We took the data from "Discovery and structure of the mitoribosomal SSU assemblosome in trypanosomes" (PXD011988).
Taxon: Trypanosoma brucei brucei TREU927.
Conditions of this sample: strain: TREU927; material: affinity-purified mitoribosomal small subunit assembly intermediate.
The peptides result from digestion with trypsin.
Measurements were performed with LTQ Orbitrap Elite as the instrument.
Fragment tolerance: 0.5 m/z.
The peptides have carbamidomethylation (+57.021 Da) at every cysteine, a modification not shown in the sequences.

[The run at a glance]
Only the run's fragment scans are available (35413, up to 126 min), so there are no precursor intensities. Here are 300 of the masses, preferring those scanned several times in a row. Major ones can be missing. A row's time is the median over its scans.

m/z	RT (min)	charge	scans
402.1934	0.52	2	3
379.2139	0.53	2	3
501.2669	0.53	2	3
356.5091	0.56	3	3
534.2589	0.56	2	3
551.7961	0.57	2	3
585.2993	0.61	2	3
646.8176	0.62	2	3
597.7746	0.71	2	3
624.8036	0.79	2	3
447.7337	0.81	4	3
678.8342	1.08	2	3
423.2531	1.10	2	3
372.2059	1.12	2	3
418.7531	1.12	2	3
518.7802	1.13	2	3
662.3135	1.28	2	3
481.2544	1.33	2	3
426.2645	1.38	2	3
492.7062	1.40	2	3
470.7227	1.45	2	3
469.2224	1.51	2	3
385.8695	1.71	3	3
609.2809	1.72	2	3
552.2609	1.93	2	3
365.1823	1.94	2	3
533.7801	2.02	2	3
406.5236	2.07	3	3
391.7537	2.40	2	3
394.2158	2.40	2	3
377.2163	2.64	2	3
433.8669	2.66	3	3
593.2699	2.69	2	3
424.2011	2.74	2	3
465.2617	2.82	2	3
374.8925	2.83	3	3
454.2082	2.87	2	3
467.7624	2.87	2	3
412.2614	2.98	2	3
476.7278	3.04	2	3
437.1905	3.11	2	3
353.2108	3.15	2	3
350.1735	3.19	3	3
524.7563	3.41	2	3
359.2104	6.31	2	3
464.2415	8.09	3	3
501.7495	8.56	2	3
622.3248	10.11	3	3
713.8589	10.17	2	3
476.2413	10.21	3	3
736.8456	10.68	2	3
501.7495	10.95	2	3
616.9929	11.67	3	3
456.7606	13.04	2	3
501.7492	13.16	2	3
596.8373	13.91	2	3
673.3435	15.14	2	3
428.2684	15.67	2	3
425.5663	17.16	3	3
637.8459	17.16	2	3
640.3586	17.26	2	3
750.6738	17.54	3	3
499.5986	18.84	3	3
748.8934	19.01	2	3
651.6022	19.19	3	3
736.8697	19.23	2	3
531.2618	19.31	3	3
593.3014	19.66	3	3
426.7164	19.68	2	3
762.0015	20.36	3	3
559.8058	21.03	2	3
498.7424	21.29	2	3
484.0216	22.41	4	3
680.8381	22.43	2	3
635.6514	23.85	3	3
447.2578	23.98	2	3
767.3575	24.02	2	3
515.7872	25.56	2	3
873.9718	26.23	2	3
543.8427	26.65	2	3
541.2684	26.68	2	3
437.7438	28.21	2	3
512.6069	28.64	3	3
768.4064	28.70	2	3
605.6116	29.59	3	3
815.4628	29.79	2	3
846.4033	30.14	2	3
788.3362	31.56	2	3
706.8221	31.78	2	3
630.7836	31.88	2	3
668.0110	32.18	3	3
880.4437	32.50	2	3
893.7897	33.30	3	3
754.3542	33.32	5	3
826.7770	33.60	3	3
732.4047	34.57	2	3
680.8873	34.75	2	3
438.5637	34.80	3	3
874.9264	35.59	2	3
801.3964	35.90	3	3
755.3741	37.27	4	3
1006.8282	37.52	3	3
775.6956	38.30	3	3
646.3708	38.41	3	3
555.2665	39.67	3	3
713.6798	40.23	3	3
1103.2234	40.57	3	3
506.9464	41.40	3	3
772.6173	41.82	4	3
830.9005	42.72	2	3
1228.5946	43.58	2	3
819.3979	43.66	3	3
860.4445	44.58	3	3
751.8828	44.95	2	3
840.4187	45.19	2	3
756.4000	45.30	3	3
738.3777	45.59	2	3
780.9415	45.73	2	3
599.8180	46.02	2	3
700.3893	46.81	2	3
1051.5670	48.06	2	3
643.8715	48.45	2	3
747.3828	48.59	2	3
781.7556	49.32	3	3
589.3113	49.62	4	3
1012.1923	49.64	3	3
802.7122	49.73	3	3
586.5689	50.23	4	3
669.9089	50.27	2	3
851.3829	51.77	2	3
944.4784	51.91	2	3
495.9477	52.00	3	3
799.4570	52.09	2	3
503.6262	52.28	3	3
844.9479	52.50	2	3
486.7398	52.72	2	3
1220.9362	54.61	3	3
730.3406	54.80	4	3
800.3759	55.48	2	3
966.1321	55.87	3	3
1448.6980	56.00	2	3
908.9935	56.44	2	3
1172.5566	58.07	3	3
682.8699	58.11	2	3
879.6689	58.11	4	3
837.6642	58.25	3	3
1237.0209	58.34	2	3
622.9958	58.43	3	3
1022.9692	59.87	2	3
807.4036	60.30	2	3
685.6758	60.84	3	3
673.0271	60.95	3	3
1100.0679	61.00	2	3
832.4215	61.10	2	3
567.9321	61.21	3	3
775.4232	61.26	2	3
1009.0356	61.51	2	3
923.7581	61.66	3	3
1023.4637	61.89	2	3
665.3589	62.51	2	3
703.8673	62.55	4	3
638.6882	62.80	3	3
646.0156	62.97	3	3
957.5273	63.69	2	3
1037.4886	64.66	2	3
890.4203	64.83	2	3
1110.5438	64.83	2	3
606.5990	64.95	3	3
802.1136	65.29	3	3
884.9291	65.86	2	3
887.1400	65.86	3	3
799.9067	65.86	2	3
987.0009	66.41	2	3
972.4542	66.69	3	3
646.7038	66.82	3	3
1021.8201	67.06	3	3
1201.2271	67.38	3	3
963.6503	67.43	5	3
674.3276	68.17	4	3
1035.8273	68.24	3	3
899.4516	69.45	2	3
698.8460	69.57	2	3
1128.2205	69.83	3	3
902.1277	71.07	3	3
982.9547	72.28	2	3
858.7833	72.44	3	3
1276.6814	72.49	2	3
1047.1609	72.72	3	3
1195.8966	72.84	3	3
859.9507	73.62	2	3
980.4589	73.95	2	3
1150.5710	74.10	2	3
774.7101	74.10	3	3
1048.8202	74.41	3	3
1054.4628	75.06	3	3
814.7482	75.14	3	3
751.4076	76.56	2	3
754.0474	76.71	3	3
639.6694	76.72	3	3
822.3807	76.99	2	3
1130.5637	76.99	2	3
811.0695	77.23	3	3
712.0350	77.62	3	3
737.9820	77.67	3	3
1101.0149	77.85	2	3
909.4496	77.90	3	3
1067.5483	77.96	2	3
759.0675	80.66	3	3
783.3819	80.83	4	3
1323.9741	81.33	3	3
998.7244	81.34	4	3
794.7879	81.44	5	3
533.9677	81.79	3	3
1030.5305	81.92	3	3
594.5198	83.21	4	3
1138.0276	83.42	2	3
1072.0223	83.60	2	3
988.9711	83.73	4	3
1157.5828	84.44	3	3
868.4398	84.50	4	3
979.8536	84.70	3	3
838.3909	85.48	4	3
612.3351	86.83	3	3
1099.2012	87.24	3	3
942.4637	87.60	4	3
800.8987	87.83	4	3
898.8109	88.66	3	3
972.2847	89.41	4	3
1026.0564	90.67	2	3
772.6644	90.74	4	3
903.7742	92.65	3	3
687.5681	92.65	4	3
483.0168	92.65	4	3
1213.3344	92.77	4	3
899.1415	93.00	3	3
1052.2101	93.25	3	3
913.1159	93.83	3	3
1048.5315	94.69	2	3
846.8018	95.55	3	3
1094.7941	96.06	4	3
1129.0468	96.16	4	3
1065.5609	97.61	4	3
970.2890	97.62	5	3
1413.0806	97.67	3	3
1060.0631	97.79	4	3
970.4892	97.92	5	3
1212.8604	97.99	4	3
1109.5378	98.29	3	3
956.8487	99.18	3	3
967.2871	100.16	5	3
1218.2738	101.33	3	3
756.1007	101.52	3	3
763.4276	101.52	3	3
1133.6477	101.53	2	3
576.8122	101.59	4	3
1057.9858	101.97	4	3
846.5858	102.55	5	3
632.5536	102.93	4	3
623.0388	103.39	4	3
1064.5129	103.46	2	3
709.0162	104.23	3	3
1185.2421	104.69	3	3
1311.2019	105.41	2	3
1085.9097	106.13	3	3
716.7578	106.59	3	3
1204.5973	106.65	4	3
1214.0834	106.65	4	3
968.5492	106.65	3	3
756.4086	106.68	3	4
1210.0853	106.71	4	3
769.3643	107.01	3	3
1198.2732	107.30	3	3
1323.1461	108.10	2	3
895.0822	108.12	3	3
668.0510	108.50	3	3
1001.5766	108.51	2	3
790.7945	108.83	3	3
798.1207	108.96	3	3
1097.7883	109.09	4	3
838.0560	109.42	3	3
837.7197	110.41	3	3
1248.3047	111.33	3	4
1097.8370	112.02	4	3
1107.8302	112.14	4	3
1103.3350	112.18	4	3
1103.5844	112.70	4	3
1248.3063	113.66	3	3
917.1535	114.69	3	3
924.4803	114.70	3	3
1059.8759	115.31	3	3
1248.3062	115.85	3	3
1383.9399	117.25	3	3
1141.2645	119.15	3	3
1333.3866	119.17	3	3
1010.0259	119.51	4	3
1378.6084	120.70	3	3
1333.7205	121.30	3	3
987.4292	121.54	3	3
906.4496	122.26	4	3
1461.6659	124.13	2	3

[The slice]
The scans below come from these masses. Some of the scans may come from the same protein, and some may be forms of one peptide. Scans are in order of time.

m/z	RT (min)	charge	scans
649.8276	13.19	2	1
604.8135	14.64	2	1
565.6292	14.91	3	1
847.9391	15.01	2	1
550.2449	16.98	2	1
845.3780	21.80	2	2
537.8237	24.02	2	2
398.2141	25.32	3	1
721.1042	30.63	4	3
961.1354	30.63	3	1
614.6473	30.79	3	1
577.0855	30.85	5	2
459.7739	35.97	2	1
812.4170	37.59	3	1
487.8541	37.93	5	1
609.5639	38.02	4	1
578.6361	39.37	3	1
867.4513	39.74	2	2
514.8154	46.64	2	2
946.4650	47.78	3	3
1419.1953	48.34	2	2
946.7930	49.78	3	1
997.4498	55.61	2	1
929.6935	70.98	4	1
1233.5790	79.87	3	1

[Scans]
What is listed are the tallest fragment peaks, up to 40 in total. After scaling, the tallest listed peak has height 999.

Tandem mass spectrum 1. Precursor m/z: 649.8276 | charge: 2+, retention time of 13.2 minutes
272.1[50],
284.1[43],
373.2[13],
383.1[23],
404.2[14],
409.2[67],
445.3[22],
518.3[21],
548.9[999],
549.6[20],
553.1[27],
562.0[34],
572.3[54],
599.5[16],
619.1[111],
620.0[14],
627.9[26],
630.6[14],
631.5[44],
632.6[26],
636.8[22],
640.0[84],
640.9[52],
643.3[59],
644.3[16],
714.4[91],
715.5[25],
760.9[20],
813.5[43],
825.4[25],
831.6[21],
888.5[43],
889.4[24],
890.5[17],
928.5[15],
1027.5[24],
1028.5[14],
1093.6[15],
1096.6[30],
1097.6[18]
What each peak is: 409.2 (y3), 548.9 (y10^2+), 572.3 (y4), 643.3 (y5), 644.3 (y5 13C), 714.4 (y6), 715.5 (y6 13C), 813.5 (y7), 890.5 (b9), 1027.5 (b10), 1028.5 (b10 13C), 1096.6 (y10), 1097.6 (y10 13C)
Top hit: TTPADVAAYHPR, firm, 99%
Protein: Uncharacterized protein (Tb10.61.0460, Q387T1)

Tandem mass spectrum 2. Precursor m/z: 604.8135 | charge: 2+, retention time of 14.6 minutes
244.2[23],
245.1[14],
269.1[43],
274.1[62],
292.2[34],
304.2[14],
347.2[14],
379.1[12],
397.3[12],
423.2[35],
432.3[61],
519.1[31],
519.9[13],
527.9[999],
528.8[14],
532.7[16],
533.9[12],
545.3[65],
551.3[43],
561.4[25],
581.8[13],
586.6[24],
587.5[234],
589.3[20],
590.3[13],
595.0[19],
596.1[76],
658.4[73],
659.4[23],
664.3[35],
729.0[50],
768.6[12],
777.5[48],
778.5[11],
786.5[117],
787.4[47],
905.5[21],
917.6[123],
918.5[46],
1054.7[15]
What each peak is: 274.1 (b3-H2O), 292.2 (b3), 304.2 (y2), 423.2 (b4), 432.3 (y3), 527.9 (y8^2+), 545.3 (y4), 551.3 (b5), 596.1 (prec-H2O^2+), 658.4 (y5), 659.4 (y5 13C), 664.3 (b6), 777.5 (b7), 778.5 (b7 13C), 786.5 (y6), 787.4 (y6 13C), 905.5 (b8), 917.6 (y7), 918.5 (y7 13C)
Top hit: GPHMQLLQER, firm, 99%
Protein: Uncharacterized protein (Tb10.61.0460, Q387T1)

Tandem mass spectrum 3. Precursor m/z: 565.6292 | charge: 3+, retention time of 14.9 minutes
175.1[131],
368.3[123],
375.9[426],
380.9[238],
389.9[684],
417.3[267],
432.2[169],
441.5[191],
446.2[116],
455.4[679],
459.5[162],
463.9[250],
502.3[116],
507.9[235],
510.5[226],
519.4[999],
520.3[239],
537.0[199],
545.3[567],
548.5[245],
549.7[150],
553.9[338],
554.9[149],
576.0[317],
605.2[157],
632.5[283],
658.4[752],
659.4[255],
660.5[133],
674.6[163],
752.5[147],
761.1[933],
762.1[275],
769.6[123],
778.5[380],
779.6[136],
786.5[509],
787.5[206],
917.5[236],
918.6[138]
Against scan 2, the neutral mass is about 486.25 Da heavier. Shared peaks include scan 2's y3, y4, y5, y6 and y7. Shifted by that mass: that scan's b3 to 778.5 (b8 here).
What each peak is: 175.1 (y1 or b2), 380.9 (b8-H2O^2+), 389.9 (b8^2+), 432.2 (y3), 455.4 (b9^2+), 459.5 (y7^2+), 507.9 (y13^3+ or b14^3+), 510.5 (b10-H2O^2+), 519.4 (b10^2+), 537.0 (y14^3+), 545.3 (y4), 576.0 (b11^2+), 605.2 (y10^2+), 632.5 (b12^2+), 658.4 (y5), 659.4 (y5 13C), 761.1 (y13^2+ or b14^2+), 778.5 (b8), 779.6 (b8 13C), 786.5 (y6), 787.5 (y6 13C), 917.5 (y7), 918.6 (y7 13C)
Top hit: SSGVRGPHMQLLQER, firm, 99%
Protein: Uncharacterized protein (Tb10.61.0460, Q387T1)

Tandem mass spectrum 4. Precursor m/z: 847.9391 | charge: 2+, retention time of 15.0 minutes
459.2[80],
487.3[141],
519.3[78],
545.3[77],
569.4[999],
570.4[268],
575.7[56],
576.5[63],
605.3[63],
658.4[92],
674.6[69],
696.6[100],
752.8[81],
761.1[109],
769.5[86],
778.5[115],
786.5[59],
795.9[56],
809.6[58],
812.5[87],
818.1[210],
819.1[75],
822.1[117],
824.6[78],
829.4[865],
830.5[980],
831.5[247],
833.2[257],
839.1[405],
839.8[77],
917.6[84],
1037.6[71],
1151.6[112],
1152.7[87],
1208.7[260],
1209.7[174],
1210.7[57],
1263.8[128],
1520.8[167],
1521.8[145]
Same neutral mass as scan 3, in a different charge state and at about the same time. Recurring here: that scan's b8, y4, y5, y6 and y7.
What each peak is: 459.2 (y7^2+ or a5), 487.3 (b5), 545.3 (y4), 576.5 (y9^2+), 658.4 (y5), 696.6 (b13^2+), 761.1 (y13^2+ or b14^2+), 769.5 (y6-NH3), 778.5 (b8), 786.5 (y6), 839.1 (prec-H2O^2+), 917.6 (y7), 1151.6 (y9), 1152.7 (y9 13C), 1208.7 (y10), 1209.7 (y10 13C), 1263.8 (b12), 1520.8 (y13 or b14)
Top hit: SSGVRGPHMQLLQER, firm, 99%
Protein: Uncharacterized protein (Tb10.61.0460, Q387T1)

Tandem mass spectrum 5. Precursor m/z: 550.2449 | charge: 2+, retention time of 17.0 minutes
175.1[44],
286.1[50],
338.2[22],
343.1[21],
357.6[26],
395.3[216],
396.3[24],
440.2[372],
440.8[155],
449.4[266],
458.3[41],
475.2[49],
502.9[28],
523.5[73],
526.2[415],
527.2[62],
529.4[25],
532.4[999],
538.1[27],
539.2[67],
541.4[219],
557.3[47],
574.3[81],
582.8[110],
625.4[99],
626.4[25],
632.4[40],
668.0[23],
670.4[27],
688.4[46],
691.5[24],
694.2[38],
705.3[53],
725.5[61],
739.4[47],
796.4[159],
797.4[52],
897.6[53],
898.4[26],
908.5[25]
What each peak is: 286.1 (b3-H2O), 338.2 (y2), 343.1 (b4-H2O), 395.3 (y3), 396.3 (y3 13C), 440.2 (y8-H2O^2+), 449.4 (y8^2+), 458.3 (b5-NH3), 475.2 (b5), 526.2 (y4), 527.2 (y4 13C), 541.4 (prec-H2O^2+), 557.3 (b6-NH3), 574.3 (b6), 625.4 (y5), 626.4 (y5 13C), 688.4 (b7-NH3), 705.3 (b7), 739.4 (y6), 796.4 (y7), 797.4 (y7 13C), 897.6 (y8), 898.4 (y8 13C), 908.5 (b9-NH3)
Top hit: DSTGNVMGYR, firm, 99%
Protein: Uncharacterized protein (Tb10.61.0460, Q387T1)

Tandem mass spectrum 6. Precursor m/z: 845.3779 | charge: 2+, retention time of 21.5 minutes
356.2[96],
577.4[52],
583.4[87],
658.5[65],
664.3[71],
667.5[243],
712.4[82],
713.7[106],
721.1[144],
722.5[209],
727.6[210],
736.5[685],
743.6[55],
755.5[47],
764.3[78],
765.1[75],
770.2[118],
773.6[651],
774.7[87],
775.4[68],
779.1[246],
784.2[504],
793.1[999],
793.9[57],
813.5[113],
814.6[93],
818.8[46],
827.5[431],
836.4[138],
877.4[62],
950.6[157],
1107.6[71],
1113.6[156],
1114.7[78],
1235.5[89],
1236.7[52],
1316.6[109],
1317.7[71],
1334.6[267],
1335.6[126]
What each peak is: 356.2 (y3), 577.4 (b6), 583.4 (y6), 658.5 (y12-H2O^2+), 667.5 (y12^2+), 712.4 (y7), 736.5 (b14^2+), 764.3 (y14-H2O^2+), 773.6 (y14^2+), 793.1 (b15^2+), 813.5 (y8), 836.4 (prec-H2O^2+), 877.4 (b8), 950.6 (y9), 1107.6 (b10), 1113.6 (y10), 1114.7 (y10 13C), 1235.5 (b12), 1236.7 (b12 13C), 1316.6 (b13-H2O), 1317.7 (b13-H2O 13C), 1334.6 (b13), 1335.6 (b13 13C)
Top hit: GSPDGYYHTEGAVHLS, firm, 99%
Protein: A-kinase anchor protein 7-like phosphoesterase domain-containing protein (Tb11.01.5460, Q382E8)

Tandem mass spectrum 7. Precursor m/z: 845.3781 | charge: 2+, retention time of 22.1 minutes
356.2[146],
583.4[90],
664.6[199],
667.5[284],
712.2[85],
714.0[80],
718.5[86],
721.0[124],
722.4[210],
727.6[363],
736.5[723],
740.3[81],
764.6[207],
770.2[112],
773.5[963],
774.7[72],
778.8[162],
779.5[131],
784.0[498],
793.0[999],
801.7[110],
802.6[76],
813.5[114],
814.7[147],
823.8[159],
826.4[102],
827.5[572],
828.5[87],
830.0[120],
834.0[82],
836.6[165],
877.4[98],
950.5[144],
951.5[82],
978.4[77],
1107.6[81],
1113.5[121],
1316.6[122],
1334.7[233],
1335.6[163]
The same precursor as scan 6. Shared peaks include scan 6's b15^2+, y3, y6, y8, y9, y10, y12^2+ and y14^2+.
What each peak is: 356.2 (y3), 583.4 (y6), 667.5 (y12^2+), 712.2 (y7 or a7), 722.4 (b7-H2O), 727.6 (b14-H2O^2+), 736.5 (b14^2+), 740.3 (b7), 764.6 (y14-H2O^2+), 773.5 (y14^2+), 784.0 (b15-H2O^2+), 793.0 (b15^2+), 813.5 (y8), 836.6 (prec-H2O^2+), 877.4 (b8), 950.5 (y9), 951.5 (y9 13C), 978.4 (b9), 1107.6 (b10), 1113.5 (y10), 1316.6 (b13-H2O), 1334.7 (b13), 1335.6 (b13 13C)
Top hit: GSPDGYYHTEGAVHLS, firm, 99%
Protein: A-kinase anchor protein 7-like phosphoesterase domain-containing protein (Tb11.01.5460, Q382E8)

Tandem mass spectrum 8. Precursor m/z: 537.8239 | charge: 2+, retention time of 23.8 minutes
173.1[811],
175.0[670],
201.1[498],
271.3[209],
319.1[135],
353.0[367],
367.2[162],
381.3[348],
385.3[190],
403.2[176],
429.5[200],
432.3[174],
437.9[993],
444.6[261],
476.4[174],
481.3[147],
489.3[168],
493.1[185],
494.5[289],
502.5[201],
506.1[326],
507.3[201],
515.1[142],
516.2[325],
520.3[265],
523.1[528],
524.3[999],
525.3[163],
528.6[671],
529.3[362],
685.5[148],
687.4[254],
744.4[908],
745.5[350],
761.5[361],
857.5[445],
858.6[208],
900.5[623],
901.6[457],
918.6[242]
What each peak is: 173.1 (a2), 175.0 (y1), 201.1 (b2), 271.3 (y4^2+), 353.0 (y5^2+), 381.3 (y6^2+), 437.9 (y7^2+), 494.5 (y8^2+), 516.2 (b5-H2O), 528.6 (prec-H2O^2+), 687.4 (y5-NH3), 744.4 (b7), 745.5 (b7 13C), 761.5 (y6), 900.5 (b8), 901.6 (b8 13C)
Top hit: SLLGYPLRR, firm, 99%
Protein: Uncharacterized protein (Tb10.61.0460, Q387T1)

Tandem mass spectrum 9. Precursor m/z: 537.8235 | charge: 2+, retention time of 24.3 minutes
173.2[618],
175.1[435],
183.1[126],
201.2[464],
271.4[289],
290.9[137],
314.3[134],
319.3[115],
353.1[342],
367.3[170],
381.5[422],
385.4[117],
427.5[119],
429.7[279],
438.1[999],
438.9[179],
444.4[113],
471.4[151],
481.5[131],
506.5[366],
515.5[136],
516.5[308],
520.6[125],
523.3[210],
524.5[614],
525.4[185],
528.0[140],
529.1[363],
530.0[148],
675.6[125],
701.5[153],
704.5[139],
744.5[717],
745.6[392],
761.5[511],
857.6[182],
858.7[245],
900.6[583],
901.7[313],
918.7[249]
Same precursor as scan 8. Shared peaks include that scan's b7, b8, y1, y4^2+, y5^2+, y6, y6^2+ and y7^2+.
What each peak is: 173.2 (a2), 175.1 (y1), 183.1 (b2-H2O), 201.2 (b2), 271.4 (y4^2+), 314.3 (b3), 353.1 (y5^2+), 381.5 (y6^2+), 438.1 (y7^2+), 444.4 (y3), 529.1 (prec-H2O^2+), 704.5 (y5), 744.5 (b7), 745.6 (b7 13C), 761.5 (y6), 857.6 (y7-NH3), 900.6 (b8), 901.7 (b8 13C)
Top hit: SLLGYPLRR, firm, 99%
Protein: Uncharacterized protein (Tb10.61.0460, Q387T1)

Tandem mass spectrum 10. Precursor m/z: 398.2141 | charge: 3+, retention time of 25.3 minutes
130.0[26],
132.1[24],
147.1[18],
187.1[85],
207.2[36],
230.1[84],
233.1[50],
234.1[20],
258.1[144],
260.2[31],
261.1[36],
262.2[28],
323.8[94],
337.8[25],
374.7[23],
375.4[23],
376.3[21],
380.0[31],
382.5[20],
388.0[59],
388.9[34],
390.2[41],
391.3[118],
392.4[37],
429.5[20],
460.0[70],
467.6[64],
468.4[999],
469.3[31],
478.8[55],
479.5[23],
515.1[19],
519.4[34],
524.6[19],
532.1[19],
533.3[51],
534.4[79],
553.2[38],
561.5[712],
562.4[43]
What each peak is: 230.1 (a2), 258.1 (b2), 337.8 (b5^2+), 391.3 (y3), 392.4 (y3 13C), 468.4 (y7^2+), 519.4 (y4), 561.5 (y8^2+)
Top hit: AWRPYQMLK, firm, 99%
Protein: Uncharacterized protein (Tb10.61.0460, Q387T1)

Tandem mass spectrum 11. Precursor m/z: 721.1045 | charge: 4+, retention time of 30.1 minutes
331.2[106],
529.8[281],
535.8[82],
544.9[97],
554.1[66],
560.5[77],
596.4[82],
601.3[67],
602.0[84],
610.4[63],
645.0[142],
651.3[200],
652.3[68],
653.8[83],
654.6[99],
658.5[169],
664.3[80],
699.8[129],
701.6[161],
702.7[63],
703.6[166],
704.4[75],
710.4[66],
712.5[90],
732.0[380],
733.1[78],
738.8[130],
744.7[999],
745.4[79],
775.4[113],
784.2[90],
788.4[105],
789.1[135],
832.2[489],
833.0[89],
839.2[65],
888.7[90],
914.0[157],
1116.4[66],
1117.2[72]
What each peak is: 331.2 (y3), 529.8 (y11^2+), 554.1 (b11^2+), 560.5 (y6), 610.4 (b12^2+), 651.3 (b6), 652.3 (b6 13C), 653.8 (b13^2+), 658.5 (y13^2+), 701.6 (b14-H2O^2+), 710.4 (b14^2+), 732.0 (y14^2+), 744.7 (y22^3+), 775.4 (y8), 784.2 (b15^2+ or y23-H2O^3+), 788.4 (y15^2+), 832.2 (y16^2+), 839.2 (y24^3+), 888.7 (y17^2+), 914.0 (y26^3+), 1116.4 (y22^2+)
Top hit: AASHFHPPSSSLSLFTRPADSQGGDVGR, good, 90%
Protein: Uncharacterized protein (Tb10.61.0460, Q387T1)

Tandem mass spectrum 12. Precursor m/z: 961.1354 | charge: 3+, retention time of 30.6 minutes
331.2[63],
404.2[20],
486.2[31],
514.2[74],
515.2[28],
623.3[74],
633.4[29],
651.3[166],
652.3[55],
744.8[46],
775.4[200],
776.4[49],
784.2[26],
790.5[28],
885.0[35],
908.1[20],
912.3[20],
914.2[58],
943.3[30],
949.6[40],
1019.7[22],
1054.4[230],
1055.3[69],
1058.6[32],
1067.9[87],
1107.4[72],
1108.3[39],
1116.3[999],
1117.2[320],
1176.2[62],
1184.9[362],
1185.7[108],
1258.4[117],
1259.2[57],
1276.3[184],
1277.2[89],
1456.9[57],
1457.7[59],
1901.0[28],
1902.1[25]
Same neutral mass as scan 11, in a different charge state. The peaks in common include that scan's b6, y3, y8 and y22^2+.
What each peak is: 331.2 (y3), 514.2 (b5), 515.2 (b5 13C), 623.3 (a6), 633.4 (b6-H2O), 651.3 (b6), 652.3 (b6 13C), 775.4 (y8), 776.4 (y8 13C), 885.0 (y25^3+), 943.3 (y10-H2O), 1054.4 (b20^2+), 1067.9 (y21^2+), 1116.3 (y22^2+), 1184.9 (y23^2+), 1258.4 (y24^2+), 1276.3 (b25^2+)
Top hit: AASHFHPPSSSLSLFTRPADSQGGDVGR, good, 90%
Protein: Uncharacterized protein (Tb10.61.0460, Q387T1)

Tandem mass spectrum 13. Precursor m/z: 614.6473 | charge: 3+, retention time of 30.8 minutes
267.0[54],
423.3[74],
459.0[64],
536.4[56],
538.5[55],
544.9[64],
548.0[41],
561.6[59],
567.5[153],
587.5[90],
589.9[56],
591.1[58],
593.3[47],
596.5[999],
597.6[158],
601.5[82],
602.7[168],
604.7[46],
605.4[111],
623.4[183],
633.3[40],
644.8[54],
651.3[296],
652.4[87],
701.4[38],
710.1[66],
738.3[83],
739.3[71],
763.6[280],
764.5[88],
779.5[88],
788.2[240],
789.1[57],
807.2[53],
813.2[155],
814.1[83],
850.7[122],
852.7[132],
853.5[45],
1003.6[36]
Relative to scan 12, the neutral mass is about 1039.46 Da lighter. Recurring here: scan 12's b6. Shifted by that mass, divided by the ion's charge: scan 12's y21^2+ to 548.0 (y10^2+ here), y22^2+ to 596.5 (y11^2+ here), y24^2+ to 738.3 (y13^2+ here).
What each peak is: 536.4 (y4), 544.9 (b11-H2O^2+), 548.0 (y10^2+), 567.5 (y15^3+), 587.5 (y11-H2O^2+), 596.5 (y11^2+), 601.5 (b12-H2O^2+), 605.4 (y5-H2O), 623.4 (y5), 633.3 (b6-H2O), 644.8 (b13-H2O^2+), 651.3 (b6), 652.4 (b6 13C), 701.4 (b14-H2O^2+), 738.3 (y13^2+), 807.2 (y14^2+), 850.7 (y15^2+)
Top hit: AASHFHPPSSSLSLFTR, firm, 99%
Protein: Uncharacterized protein (Tb10.61.0460, Q387T1)

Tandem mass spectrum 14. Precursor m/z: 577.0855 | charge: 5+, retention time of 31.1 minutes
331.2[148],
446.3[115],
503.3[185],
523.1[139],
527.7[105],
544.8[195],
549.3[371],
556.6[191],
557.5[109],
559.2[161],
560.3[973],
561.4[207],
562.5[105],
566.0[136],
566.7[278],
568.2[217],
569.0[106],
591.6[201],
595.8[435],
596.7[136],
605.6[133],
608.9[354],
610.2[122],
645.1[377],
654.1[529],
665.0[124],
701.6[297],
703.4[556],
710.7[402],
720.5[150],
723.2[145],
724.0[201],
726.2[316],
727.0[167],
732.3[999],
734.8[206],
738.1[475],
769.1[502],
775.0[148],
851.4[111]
Same neutral mass as scan 11, at another charge. Recurring here: scan 11's b12^2+, b13^2+, b14^2+, y3 and y6.
What each peak is: 331.2 (y3), 446.3 (y4), 503.3 (y5), 560.3 (y6), 561.4 (y6 13C), 608.9 (b17^3+), 610.2 (b12^2+), 654.1 (b13^2+), 710.7 (b14^2+), 732.3 (y14^2+ or b21^3+), 775.0 (b15-H2O^2+ or b22^3+)
Top hit: AASHFHPPSSSLSLFTRPADSQGGDVGR, good, 90%
Protein: Uncharacterized protein (Tb10.61.0460, Q387T1)

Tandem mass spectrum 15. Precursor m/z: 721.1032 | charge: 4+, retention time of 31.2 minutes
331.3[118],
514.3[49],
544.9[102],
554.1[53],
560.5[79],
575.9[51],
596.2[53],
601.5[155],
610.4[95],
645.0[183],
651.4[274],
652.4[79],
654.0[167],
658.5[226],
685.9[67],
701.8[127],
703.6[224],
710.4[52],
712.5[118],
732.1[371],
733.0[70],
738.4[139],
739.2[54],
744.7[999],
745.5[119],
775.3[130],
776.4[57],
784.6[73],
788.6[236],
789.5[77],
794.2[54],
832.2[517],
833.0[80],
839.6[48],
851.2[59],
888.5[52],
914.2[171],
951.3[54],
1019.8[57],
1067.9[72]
Same neutral mass as scan 12, at another charge. Recurring here: scan 12's b5, b6, y3, y8 and y21^2+.
What each peak is: 331.3 (y3), 514.3 (b5), 554.1 (b11^2+), 560.5 (y6), 610.4 (b12^2+), 645.0 (y19-H2O^3+ or b13-H2O^2+), 651.4 (b6), 652.4 (b6 13C), 654.0 (b13^2+), 658.5 (y13^2+), 710.4 (b14^2+), 712.5 (y21^3+), 732.1 (y14^2+), 744.7 (y22^3+), 775.3 (y8), 776.4 (y8 13C), 788.6 (y15^2+), 832.2 (y16^2+), 888.5 (y17^2+), 914.2 (y26^3+), 1067.9 (y21^2+)
Top hit: AASHFHPPSSSLSLFTRPADSQGGDVGR, firm, 99%
Protein: Uncharacterized protein (Tb10.61.0460, Q387T1)

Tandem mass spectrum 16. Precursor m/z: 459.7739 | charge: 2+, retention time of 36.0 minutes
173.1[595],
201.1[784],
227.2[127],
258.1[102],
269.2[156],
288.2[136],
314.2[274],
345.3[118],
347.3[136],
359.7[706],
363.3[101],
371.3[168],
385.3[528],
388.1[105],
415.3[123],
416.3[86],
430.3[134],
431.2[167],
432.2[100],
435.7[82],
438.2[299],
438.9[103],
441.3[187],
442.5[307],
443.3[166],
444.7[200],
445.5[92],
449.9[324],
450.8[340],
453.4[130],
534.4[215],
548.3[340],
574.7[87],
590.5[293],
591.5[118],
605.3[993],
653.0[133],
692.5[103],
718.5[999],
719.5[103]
Compared with scan 9, this peptide measures about 156.10 Da lighter. Recurring here: scan 9's b2 and b3. Moved by the same mass, divided by the ion's charge: scan 9's y3 to 288.2 (y2 here), y5 to 548.3 (y4 here), y6 to 605.3 (y5 here), y7^2+ to 359.7 (y6^2+ here).
What each peak is: 173.1 (a2), 201.1 (b2), 288.2 (y2), 314.2 (b3), 359.7 (y6^2+), 371.3 (b4), 385.3 (y3), 450.8 (prec-H2O^2+), 534.4 (b5), 548.3 (y4), 605.3 (y5), 718.5 (y6), 719.5 (y6 13C)
Top hit: SLLGYPLR, firm, 99%
Protein: Uncharacterized protein (Tb10.61.0460, Q387T1)

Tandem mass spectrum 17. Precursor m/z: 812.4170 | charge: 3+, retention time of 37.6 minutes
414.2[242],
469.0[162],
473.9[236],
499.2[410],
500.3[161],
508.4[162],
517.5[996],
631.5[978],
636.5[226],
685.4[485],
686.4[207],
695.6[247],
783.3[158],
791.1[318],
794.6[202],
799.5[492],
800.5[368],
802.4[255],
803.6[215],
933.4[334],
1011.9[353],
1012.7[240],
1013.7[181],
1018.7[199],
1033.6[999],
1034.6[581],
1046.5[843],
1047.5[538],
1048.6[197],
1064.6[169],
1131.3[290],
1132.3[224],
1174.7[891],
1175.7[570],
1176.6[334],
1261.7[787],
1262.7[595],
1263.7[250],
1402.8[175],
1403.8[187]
What each peak is: 414.2 (b3), 469.0 (y8^2+), 499.2 (y5), 500.3 (y5 13C), 517.5 (y9^2+), 631.5 (y11^2+), 636.5 (b10^2+), 685.4 (y6), 686.4 (y6 13C), 695.6 (y12^2+), 799.5 (y7), 802.4 (b6), 933.4 (b7), 1011.9 (y17^2+), 1033.6 (y9), 1034.6 (y9 13C), 1046.5 (b8), 1047.5 (b8 13C), 1131.3 (b19^2+), 1174.7 (b9), 1175.7 (b9 13C), 1261.7 (y11), 1262.7 (y11 13C), 1402.8 (b11), 1403.8 (b11 13C)
Top hit: AWRPYQMLKPMPHNWGPAVR, firm, 99%
Protein: Uncharacterized protein (Tb10.61.0460, Q387T1)

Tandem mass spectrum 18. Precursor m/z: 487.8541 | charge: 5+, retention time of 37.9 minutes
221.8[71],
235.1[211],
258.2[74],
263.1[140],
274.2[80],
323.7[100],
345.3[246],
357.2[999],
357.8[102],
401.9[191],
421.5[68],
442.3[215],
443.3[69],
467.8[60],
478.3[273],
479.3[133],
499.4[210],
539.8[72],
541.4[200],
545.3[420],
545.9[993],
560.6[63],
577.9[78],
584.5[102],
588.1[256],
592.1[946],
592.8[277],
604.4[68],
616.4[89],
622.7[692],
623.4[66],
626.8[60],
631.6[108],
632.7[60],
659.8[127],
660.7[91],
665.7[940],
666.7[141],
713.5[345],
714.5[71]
What each peak is: 221.8 (y4^2+), 258.2 (b2), 274.2 (y2), 345.3 (y3), 401.9 (b6^2+), 421.5 (y11^3+), 442.3 (y4), 443.3 (y4 13C), 499.4 (y5), 584.5 (b14^3+), 588.1 (b9^2+ or y15^3+), 631.6 (y11^2+), 665.7 (b16^3+)
Top hit: AWRPYQMLKPMPHNWGPAVR, good, 95%
Protein: Uncharacterized protein (Tb10.61.0460, Q387T1)

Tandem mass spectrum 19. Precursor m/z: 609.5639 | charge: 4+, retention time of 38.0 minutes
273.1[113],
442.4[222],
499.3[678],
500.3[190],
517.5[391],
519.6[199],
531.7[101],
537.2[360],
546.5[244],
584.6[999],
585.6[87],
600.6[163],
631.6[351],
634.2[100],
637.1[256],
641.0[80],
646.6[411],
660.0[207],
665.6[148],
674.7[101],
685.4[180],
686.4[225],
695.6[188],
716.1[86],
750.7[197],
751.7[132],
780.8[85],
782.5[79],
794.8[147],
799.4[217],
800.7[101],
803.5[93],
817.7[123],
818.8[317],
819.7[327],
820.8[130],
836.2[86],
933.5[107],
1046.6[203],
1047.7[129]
The same neutral mass as scan 17, at another charge and at about the same time. The peaks in common include that scan's b7, b8, y5, y6, y7, y9^2+, y11^2+ and y12^2+.
What each peak is: 442.4 (y4), 499.3 (y5), 500.3 (y5 13C), 517.5 (y9^2+), 546.5 (b13^3+), 584.6 (b14^3+), 631.6 (y11^2+), 646.6 (b15^3+), 665.6 (b16^3+), 674.7 (y17^3+), 685.4 (y6), 695.6 (y12^2+), 750.7 (b12^2+), 782.5 (y7-NH3), 799.4 (y7), 817.7 (y14^2+), 818.8 (b13^2+), 933.5 (b7), 1046.6 (b8), 1047.7 (b8 13C)
Top hit: AWRPYQMLKPMPHNWGPAVR, firm, 99%
Protein: Uncharacterized protein (Tb10.61.0460, Q387T1)

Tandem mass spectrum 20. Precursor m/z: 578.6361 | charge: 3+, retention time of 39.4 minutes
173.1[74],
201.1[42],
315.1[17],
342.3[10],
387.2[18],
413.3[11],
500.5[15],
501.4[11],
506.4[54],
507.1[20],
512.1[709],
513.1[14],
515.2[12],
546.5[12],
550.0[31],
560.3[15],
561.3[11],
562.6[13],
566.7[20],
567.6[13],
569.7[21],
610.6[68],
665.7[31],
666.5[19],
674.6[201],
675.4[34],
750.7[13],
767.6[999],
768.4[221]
What each peak is: 173.1 (a2), 201.1 (b2), 512.1 (y13^3+), 550.0 (y14^3+), 610.6 (y11^2+), 674.6 (y12^2+), 767.6 (y13^2+)
Top hit: SLWQQDISTAGFRPK, good, 90%
Protein: Uncharacterized protein (Tb10.61.0460, Q387T1)

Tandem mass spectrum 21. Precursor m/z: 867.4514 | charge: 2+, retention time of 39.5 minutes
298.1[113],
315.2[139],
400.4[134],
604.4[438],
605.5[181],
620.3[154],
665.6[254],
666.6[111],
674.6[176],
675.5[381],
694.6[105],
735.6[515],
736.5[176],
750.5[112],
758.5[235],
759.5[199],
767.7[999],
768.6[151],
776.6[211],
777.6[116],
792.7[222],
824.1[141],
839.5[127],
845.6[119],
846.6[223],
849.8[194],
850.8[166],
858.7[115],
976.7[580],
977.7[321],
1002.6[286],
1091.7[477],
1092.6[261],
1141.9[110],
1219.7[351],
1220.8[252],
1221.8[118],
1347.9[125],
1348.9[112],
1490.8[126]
What each peak is: 400.4 (y3), 604.4 (y5), 605.5 (y5 13C), 665.6 (y12-H2O^2+), 674.6 (y12^2+), 675.5 (y6), 758.5 (b6 or y7-H2O), 767.7 (y13^2+), 776.6 (y7), 777.6 (y7 13C), 824.1 (y14^2+), 845.6 (y8-H2O), 846.6 (y8-NH3), 858.7 (prec-H2O^2+), 976.7 (y9), 977.7 (y9 13C), 1091.7 (y10), 1092.6 (y10 13C), 1219.7 (y11), 1220.8 (y11 13C), 1347.9 (y12), 1348.9 (y12 13C), 1490.8 (b13)
Top hit: SLWQQDISTAGFRPK, firm, 99%
Protein: Uncharacterized protein (Tb10.61.0460, Q387T1)

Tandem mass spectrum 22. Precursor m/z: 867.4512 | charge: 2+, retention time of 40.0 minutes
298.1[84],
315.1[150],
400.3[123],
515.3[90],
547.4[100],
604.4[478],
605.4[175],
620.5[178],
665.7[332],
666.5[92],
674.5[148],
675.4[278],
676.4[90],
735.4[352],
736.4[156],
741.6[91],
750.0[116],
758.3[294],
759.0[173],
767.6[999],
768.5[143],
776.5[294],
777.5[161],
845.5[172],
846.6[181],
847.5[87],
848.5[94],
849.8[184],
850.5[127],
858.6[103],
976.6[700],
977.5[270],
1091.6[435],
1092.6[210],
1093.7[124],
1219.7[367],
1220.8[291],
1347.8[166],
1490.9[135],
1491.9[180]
The same precursor as scan 21. The peaks in common include scan 21's y6, y7, y9, y10, y11, y12, y12^2+ and y13^2+.
What each peak is: 400.3 (y3), 515.3 (b4), 547.4 (y4), 604.4 (y5), 605.4 (y5 13C), 665.7 (y12-H2O^2+), 674.5 (y12^2+), 675.4 (y6), 676.4 (y6 13C), 758.3 (b6), 767.6 (y13^2+), 776.5 (y7), 777.5 (y7 13C), 845.5 (y8-H2O), 846.6 (y8-NH3), 847.5 (y8-NH3 13C), 858.6 (prec-H2O^2+), 976.6 (y9), 977.5 (y9 13C), 1091.6 (y10), 1092.6 (y10 13C), 1219.7 (y11), 1220.8 (y11 13C), 1347.8 (y12), 1490.9 (b13)
Top hit: SLWQQDISTAGFRPK, firm, 99%
Protein: Uncharacterized protein (Tb10.61.0460, Q387T1)

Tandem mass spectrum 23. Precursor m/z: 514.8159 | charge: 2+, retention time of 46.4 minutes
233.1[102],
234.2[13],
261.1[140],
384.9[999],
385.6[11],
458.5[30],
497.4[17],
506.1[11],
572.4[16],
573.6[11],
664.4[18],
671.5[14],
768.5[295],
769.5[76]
What each peak is: 233.1 (a2), 261.1 (b2), 384.9 (y7^2+), 768.5 (y7), 769.5 (y7 13C)
Top hit: LFPVNIGIR, firm, 99%
Protein: Uncharacterized protein (Tb10.61.0460, Q387T1)

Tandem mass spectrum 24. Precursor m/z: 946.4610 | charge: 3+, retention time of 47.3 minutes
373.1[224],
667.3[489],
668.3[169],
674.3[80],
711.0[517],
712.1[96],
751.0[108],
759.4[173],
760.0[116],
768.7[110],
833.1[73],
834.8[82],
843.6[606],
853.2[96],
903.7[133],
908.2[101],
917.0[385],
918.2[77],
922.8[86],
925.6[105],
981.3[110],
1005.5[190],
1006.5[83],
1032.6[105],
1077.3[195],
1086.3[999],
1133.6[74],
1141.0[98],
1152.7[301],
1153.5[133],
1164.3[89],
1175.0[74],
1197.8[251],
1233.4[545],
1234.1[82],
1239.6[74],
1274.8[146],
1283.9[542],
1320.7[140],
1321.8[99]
What each peak is: 373.1 (y3), 667.3 (b7), 668.3 (b7 13C), 711.0 (y13^2+), 759.4 (y14^2+), 843.6 (y16^2+), 853.2 (b17^2+), 903.7 (b18^2+), 917.0 (y17^2+), 981.3 (y18^2+), 1005.5 (b10), 1006.5 (b10 13C), 1032.6 (y9), 1086.3 (y20^2+), 1133.6 (y10), 1141.0 (b22^2+), 1152.7 (b11), 1153.5 (b11 13C), 1164.3 (y22^2+), 1197.8 (b23^2+), 1233.4 (b24^2+), 1274.8 (b25-H2O^2+), 1283.9 (b25^2+), 1320.7 (b13), 1321.8 (b13 13C)
Top hit: HCAAAGVPLQFPAPSSITNSNCLATPR, firm, 99%
Protein: Uncharacterized protein (Tb10.61.0460, Q387T1)

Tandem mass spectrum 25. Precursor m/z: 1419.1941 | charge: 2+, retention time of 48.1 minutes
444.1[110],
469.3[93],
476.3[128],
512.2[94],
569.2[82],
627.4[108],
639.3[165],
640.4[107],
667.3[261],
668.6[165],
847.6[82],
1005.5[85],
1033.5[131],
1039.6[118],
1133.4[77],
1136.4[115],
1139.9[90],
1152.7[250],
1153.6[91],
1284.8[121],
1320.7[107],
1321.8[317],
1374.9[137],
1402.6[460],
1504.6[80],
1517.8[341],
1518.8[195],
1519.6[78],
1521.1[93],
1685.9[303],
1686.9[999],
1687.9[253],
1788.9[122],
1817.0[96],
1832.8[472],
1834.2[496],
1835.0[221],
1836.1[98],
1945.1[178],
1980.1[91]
The same neutral mass as scan 24, in a different charge state. Shared peaks include that scan's b7, b10, b11, b13 and y10.
What each peak is: 444.1 (y4), 639.3 (a7), 667.3 (b7), 1005.5 (b10), 1133.4 (y10), 1152.7 (b11), 1153.6 (b11 13C), 1320.7 (b13), 1504.6 (b15), 1517.8 (y14), 1518.8 (y14 13C), 1685.9 (y16), 1686.9 (b17-H2O), 1687.9 (b17-H2O 13C), 1788.9 (b18-NH3), 1832.8 (y17)
Top hit: HCAAAGVPLQFPAPSSITNSNCLATPR, good, 90%
Protein: Uncharacterized protein (Tb10.61.0460, Q387T1)

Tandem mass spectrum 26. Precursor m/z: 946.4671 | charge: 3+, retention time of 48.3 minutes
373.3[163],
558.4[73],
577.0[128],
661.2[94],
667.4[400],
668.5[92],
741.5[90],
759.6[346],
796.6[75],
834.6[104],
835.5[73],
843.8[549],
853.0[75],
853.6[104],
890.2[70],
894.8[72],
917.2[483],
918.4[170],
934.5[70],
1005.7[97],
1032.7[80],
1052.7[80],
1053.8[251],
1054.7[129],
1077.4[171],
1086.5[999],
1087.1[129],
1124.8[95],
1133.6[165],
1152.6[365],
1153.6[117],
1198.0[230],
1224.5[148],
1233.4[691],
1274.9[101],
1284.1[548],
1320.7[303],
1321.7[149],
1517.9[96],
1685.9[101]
The same neutral mass as scan 25, in a different charge state and at about the same time. Recurring here: scan 25's b10, b11, b13, y10, y14 and y16.
What each peak is: 373.3 (y3), 558.4 (y10-H2O^2+), 577.0 (b11^2+), 661.2 (b13^2+), 667.4 (b7 or y12^2+), 759.6 (y14^2+), 796.6 (b16^2+), 834.6 (y16-H2O^2+), 843.8 (y16^2+), 853.0 (b17^2+), 917.2 (y17^2+), 1005.7 (b10), 1032.7 (y9), 1086.5 (y20^2+), 1133.6 (y10), 1152.6 (b11), 1153.6 (b11 13C), 1198.0 (b23^2+), 1224.5 (b24-H2O^2+ or b24-NH3^2+), 1233.4 (b24^2+), 1274.9 (b25-H2O^2+), 1284.1 (b25^2+), 1320.7 (b13), 1321.7 (b13 13C), 1517.9 (y14), 1685.9 (y16)
Top hit: HCAAAGVPLQFPAPSSITNSNCLATPR, good, 90%
Protein: Uncharacterized protein (Tb10.61.0460, Q387T1)

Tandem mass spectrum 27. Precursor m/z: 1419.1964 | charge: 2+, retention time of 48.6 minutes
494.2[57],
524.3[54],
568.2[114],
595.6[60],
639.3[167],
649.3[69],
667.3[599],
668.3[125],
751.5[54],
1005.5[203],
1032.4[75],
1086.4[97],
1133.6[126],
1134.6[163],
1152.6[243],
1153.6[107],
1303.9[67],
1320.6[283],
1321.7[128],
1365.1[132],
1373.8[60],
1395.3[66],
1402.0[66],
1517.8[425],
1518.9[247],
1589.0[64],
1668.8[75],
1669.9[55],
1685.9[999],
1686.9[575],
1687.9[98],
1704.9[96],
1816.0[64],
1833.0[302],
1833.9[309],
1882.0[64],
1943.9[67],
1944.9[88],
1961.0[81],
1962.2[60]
The same neutral mass as scan 26, in a different charge state and at about the same time. Shared peaks include that scan's b10, b11, b13, y9, y10, y14, y16 and y20^2+.
What each peak is: 494.2 (b5-NH3), 568.2 (b6), 639.3 (a7), 649.3 (b7-H2O), 667.3 (b7), 668.3 (b7 13C), 1005.5 (b10), 1032.4 (y9), 1086.4 (y20^2+), 1133.6 (y10), 1134.6 (b11-H2O), 1152.6 (b11), 1153.6 (b11 13C), 1320.6 (b13), 1321.7 (b13 13C), 1517.8 (y14), 1518.9 (y14 13C), 1589.0 (y15), 1668.8 (y16-NH3), 1669.9 (y16-NH3 13C), 1685.9 (y16), 1686.9 (y16 13C), 1704.9 (b17), 1816.0 (y17-NH3), 1833.0 (y17), 1833.9 (y17 13C), 1943.9 (y18-NH3), 1944.9 (y18-NH3 13C), 1961.0 (y18)
Top hit: HCAAAGVPLQFPAPSSITNSNCLATPR, good, 90%
Protein: Uncharacterized protein (Tb10.61.0460, Q387T1)

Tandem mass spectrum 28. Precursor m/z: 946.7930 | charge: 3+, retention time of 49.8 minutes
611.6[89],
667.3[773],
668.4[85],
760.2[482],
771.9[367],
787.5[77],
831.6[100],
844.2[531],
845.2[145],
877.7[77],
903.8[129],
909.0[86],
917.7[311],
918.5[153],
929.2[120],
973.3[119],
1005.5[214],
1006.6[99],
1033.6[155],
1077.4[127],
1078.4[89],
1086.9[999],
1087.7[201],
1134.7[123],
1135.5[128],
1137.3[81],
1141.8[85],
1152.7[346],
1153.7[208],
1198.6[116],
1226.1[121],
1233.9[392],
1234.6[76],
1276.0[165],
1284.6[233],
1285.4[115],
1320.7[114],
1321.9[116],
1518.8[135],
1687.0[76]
Relative to scan 26, the neutral mass is about 0.98 Da heavier. Shared peaks include that scan's b10, b11, b13, b25^2+, y16^2+ and y20^2+.
What each peak is: 667.3 (b7), 668.4 (b7 13C), 760.2 (y14^2+), 787.5 (b16-H2O^2+), 831.6 (y7), 844.2 (y16^2+), 877.7 (b9), 903.8 (b18^2+), 917.7 (y17^2+), 1005.5 (b10), 1006.6 (b10 13C), 1033.6 (y9), 1086.9 (y20^2+), 1134.7 (y10), 1141.8 (b22^2+), 1152.7 (b11), 1153.7 (b11 13C), 1233.9 (b24^2+), 1284.6 (b25^2+), 1320.7 (b13), 1321.9 (b13 13C), 1518.8 (y14)
Top hit: HCAAAGVPLQFPAPSSITN[+0.9840]SNCLATPR, good, 85%
Protein: Uncharacterized protein (Tb10.61.0460, Q387T1)

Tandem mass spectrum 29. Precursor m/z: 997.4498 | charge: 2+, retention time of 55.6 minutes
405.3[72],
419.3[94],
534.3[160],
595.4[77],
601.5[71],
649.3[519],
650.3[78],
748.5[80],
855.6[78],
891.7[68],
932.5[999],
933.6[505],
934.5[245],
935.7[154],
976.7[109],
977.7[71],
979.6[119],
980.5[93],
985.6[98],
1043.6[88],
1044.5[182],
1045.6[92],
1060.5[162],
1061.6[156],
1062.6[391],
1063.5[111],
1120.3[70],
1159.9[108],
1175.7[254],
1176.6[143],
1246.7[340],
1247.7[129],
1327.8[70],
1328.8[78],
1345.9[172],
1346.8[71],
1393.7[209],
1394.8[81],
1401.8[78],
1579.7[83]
What each peak is: nothing assigned
Top hit: unidentified

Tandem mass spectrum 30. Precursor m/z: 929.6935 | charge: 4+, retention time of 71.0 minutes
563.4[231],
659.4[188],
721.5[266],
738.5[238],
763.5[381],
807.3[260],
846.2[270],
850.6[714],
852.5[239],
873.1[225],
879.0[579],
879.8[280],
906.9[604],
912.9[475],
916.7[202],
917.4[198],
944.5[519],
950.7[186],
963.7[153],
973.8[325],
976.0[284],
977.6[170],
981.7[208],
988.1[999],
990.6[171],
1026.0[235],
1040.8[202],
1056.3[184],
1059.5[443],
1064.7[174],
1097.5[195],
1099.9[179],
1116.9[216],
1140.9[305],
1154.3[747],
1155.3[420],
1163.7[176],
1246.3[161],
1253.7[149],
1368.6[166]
What each peak is: 563.4 (y4), 738.5 (b7-H2O), 763.5 (y6), 850.6 (y7), 912.9 (y23^3+), 963.7 (y8), 981.7 (b9), 1040.8 (a10), 1064.7 (y9), 1097.5 (y28^3+), 1154.3 (y30^3+), 1163.7 (y10), 1368.6 (y23^2+ or b24-H2O^2+)
Top hit: QQLGDTIPQSLWADYQHHDFGDVTLSTVDLCR, good, 90%
Protein: A-kinase anchor protein 7-like phosphoesterase domain-containing protein (Tb11.01.5460, Q382E8)

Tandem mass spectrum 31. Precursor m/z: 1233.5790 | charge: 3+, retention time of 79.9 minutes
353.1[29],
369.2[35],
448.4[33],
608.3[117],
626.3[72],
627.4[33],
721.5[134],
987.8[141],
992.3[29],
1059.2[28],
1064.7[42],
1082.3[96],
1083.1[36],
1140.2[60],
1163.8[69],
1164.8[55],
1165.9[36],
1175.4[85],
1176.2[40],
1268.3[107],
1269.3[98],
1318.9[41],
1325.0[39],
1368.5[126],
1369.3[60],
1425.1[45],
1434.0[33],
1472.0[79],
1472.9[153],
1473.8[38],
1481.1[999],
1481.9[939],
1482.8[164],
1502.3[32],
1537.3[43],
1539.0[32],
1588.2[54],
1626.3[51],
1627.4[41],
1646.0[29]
What each peak is: 353.1 (b3), 448.4 (y3), 608.3 (b6-H2O), 626.3 (b6), 627.4 (b6 13C), 721.5 (b7-H2O), 987.8 (y25^3+), 1059.2 (y27^3+), 1064.7 (y9), 1082.3 (y18^2+), 1163.8 (y10), 1175.4 (y20^2+), 1268.3 (y21^2+), 1325.0 (y22^2+), 1368.5 (y23^2+), 1472.0 (y25-H2O^2+), 1481.1 (y25^2+), 1537.3 (y26^2+), 1588.2 (y27^2+), 1626.3 (b29^2+)
Top hit: [-17.0265]-QQLGDTIPQSLWADYQHHDFGDVTLSTVDLCR, good, 90%
Protein: A-kinase anchor protein 7-like phosphoesterase domain-containing protein (Tb11.01.5460, Q382E8)

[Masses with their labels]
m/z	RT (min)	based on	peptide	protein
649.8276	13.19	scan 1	TTPADVAAYHPR	Uncharacterized protein (Q387T1)
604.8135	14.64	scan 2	GPHMQLLQER	Uncharacterized protein (Q387T1)
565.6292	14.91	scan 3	SSGVRGPHMQLLQER	Uncharacterized protein (Q387T1)
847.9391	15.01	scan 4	SSGVRGPHMQLLQER	Uncharacterized protein (Q387T1)
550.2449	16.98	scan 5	DSTGNVMGYR	Uncharacterized protein (Q387T1)
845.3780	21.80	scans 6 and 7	GSPDGYYHTEGAVHLS	A-kinase anchor protein 7-like phosphoesterase domain-containing protein (Q382E8)
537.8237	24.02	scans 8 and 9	SLLGYPLRR	Uncharacterized protein (Q387T1)
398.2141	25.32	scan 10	AWRPYQMLK	Uncharacterized protein (Q387T1)
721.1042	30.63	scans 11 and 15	AASHFHPPSSSLSLFTRPADSQGGDVGR	Uncharacterized protein (Q387T1)
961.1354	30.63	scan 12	AASHFHPPSSSLSLFTRPADSQGGDVGR	Uncharacterized protein (Q387T1)
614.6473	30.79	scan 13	AASHFHPPSSSLSLFTR	Uncharacterized protein (Q387T1)
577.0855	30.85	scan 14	AASHFHPPSSSLSLFTRPADSQGGDVGR	Uncharacterized protein (Q387T1)
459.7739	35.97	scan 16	SLLGYPLR	Uncharacterized protein (Q387T1)
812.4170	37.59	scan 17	AWRPYQMLKPMPHNWGPAVR	Uncharacterized protein (Q387T1)
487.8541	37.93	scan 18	AWRPYQMLKPMPHNWGPAVR	Uncharacterized protein (Q387T1)
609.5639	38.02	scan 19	AWRPYQMLKPMPHNWGPAVR	Uncharacterized protein (Q387T1)
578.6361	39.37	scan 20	SLWQQDISTAGFRPK	Uncharacterized protein (Q387T1)
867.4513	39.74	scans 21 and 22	SLWQQDISTAGFRPK	Uncharacterized protein (Q387T1)
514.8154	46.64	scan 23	LFPVNIGIR	Uncharacterized protein (Q387T1)
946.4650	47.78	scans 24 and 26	HCAAAGVPLQFPAPSSITNSNCLATPR	Uncharacterized protein (Q387T1)
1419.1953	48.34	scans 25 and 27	HCAAAGVPLQFPAPSSITNSNCLATPR	Uncharacterized protein (Q387T1)
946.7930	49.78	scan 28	HCAAAGVPLQFPAPSSITN[+0.9840]SNCLATPR	Uncharacterized protein (Q387T1)
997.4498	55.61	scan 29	no label	-
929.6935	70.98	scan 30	QQLGDTIPQSLWADYQHHDFGDVTLSTVDLCR	A-kinase anchor protein 7-like phosphoesterase domain-containing protein (Q382E8)
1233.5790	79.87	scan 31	[-17.0265]-QQLGDTIPQSLWADYQHHDFGDVTLSTVDLCR	A-kinase anchor protein 7-like phosphoesterase domain-containing protein (Q382E8)

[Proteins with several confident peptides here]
- Scans 1, 2, 3, 4, 5, 8, 9, 10, 11, 12, 13, 14, 15, 16, 17, 18, 19, 20, 21, 22, 23, 24, 25, 26, 27 and 28: 13 peptides of Uncharacterized protein (Tb10.61.0460, Q387T1). These scans cover residues 37-45, 94-112, 134-235 and 249-263 of its 266 residues.
- Scans 6, 7, 30 and 31: 2 peptides of A-kinase anchor protein 7-like phosphoesterase domain-containing protein (Tb11.01.5460, Q382E8). These scans cover residues 219-250 and 253-268 of its 268 residues.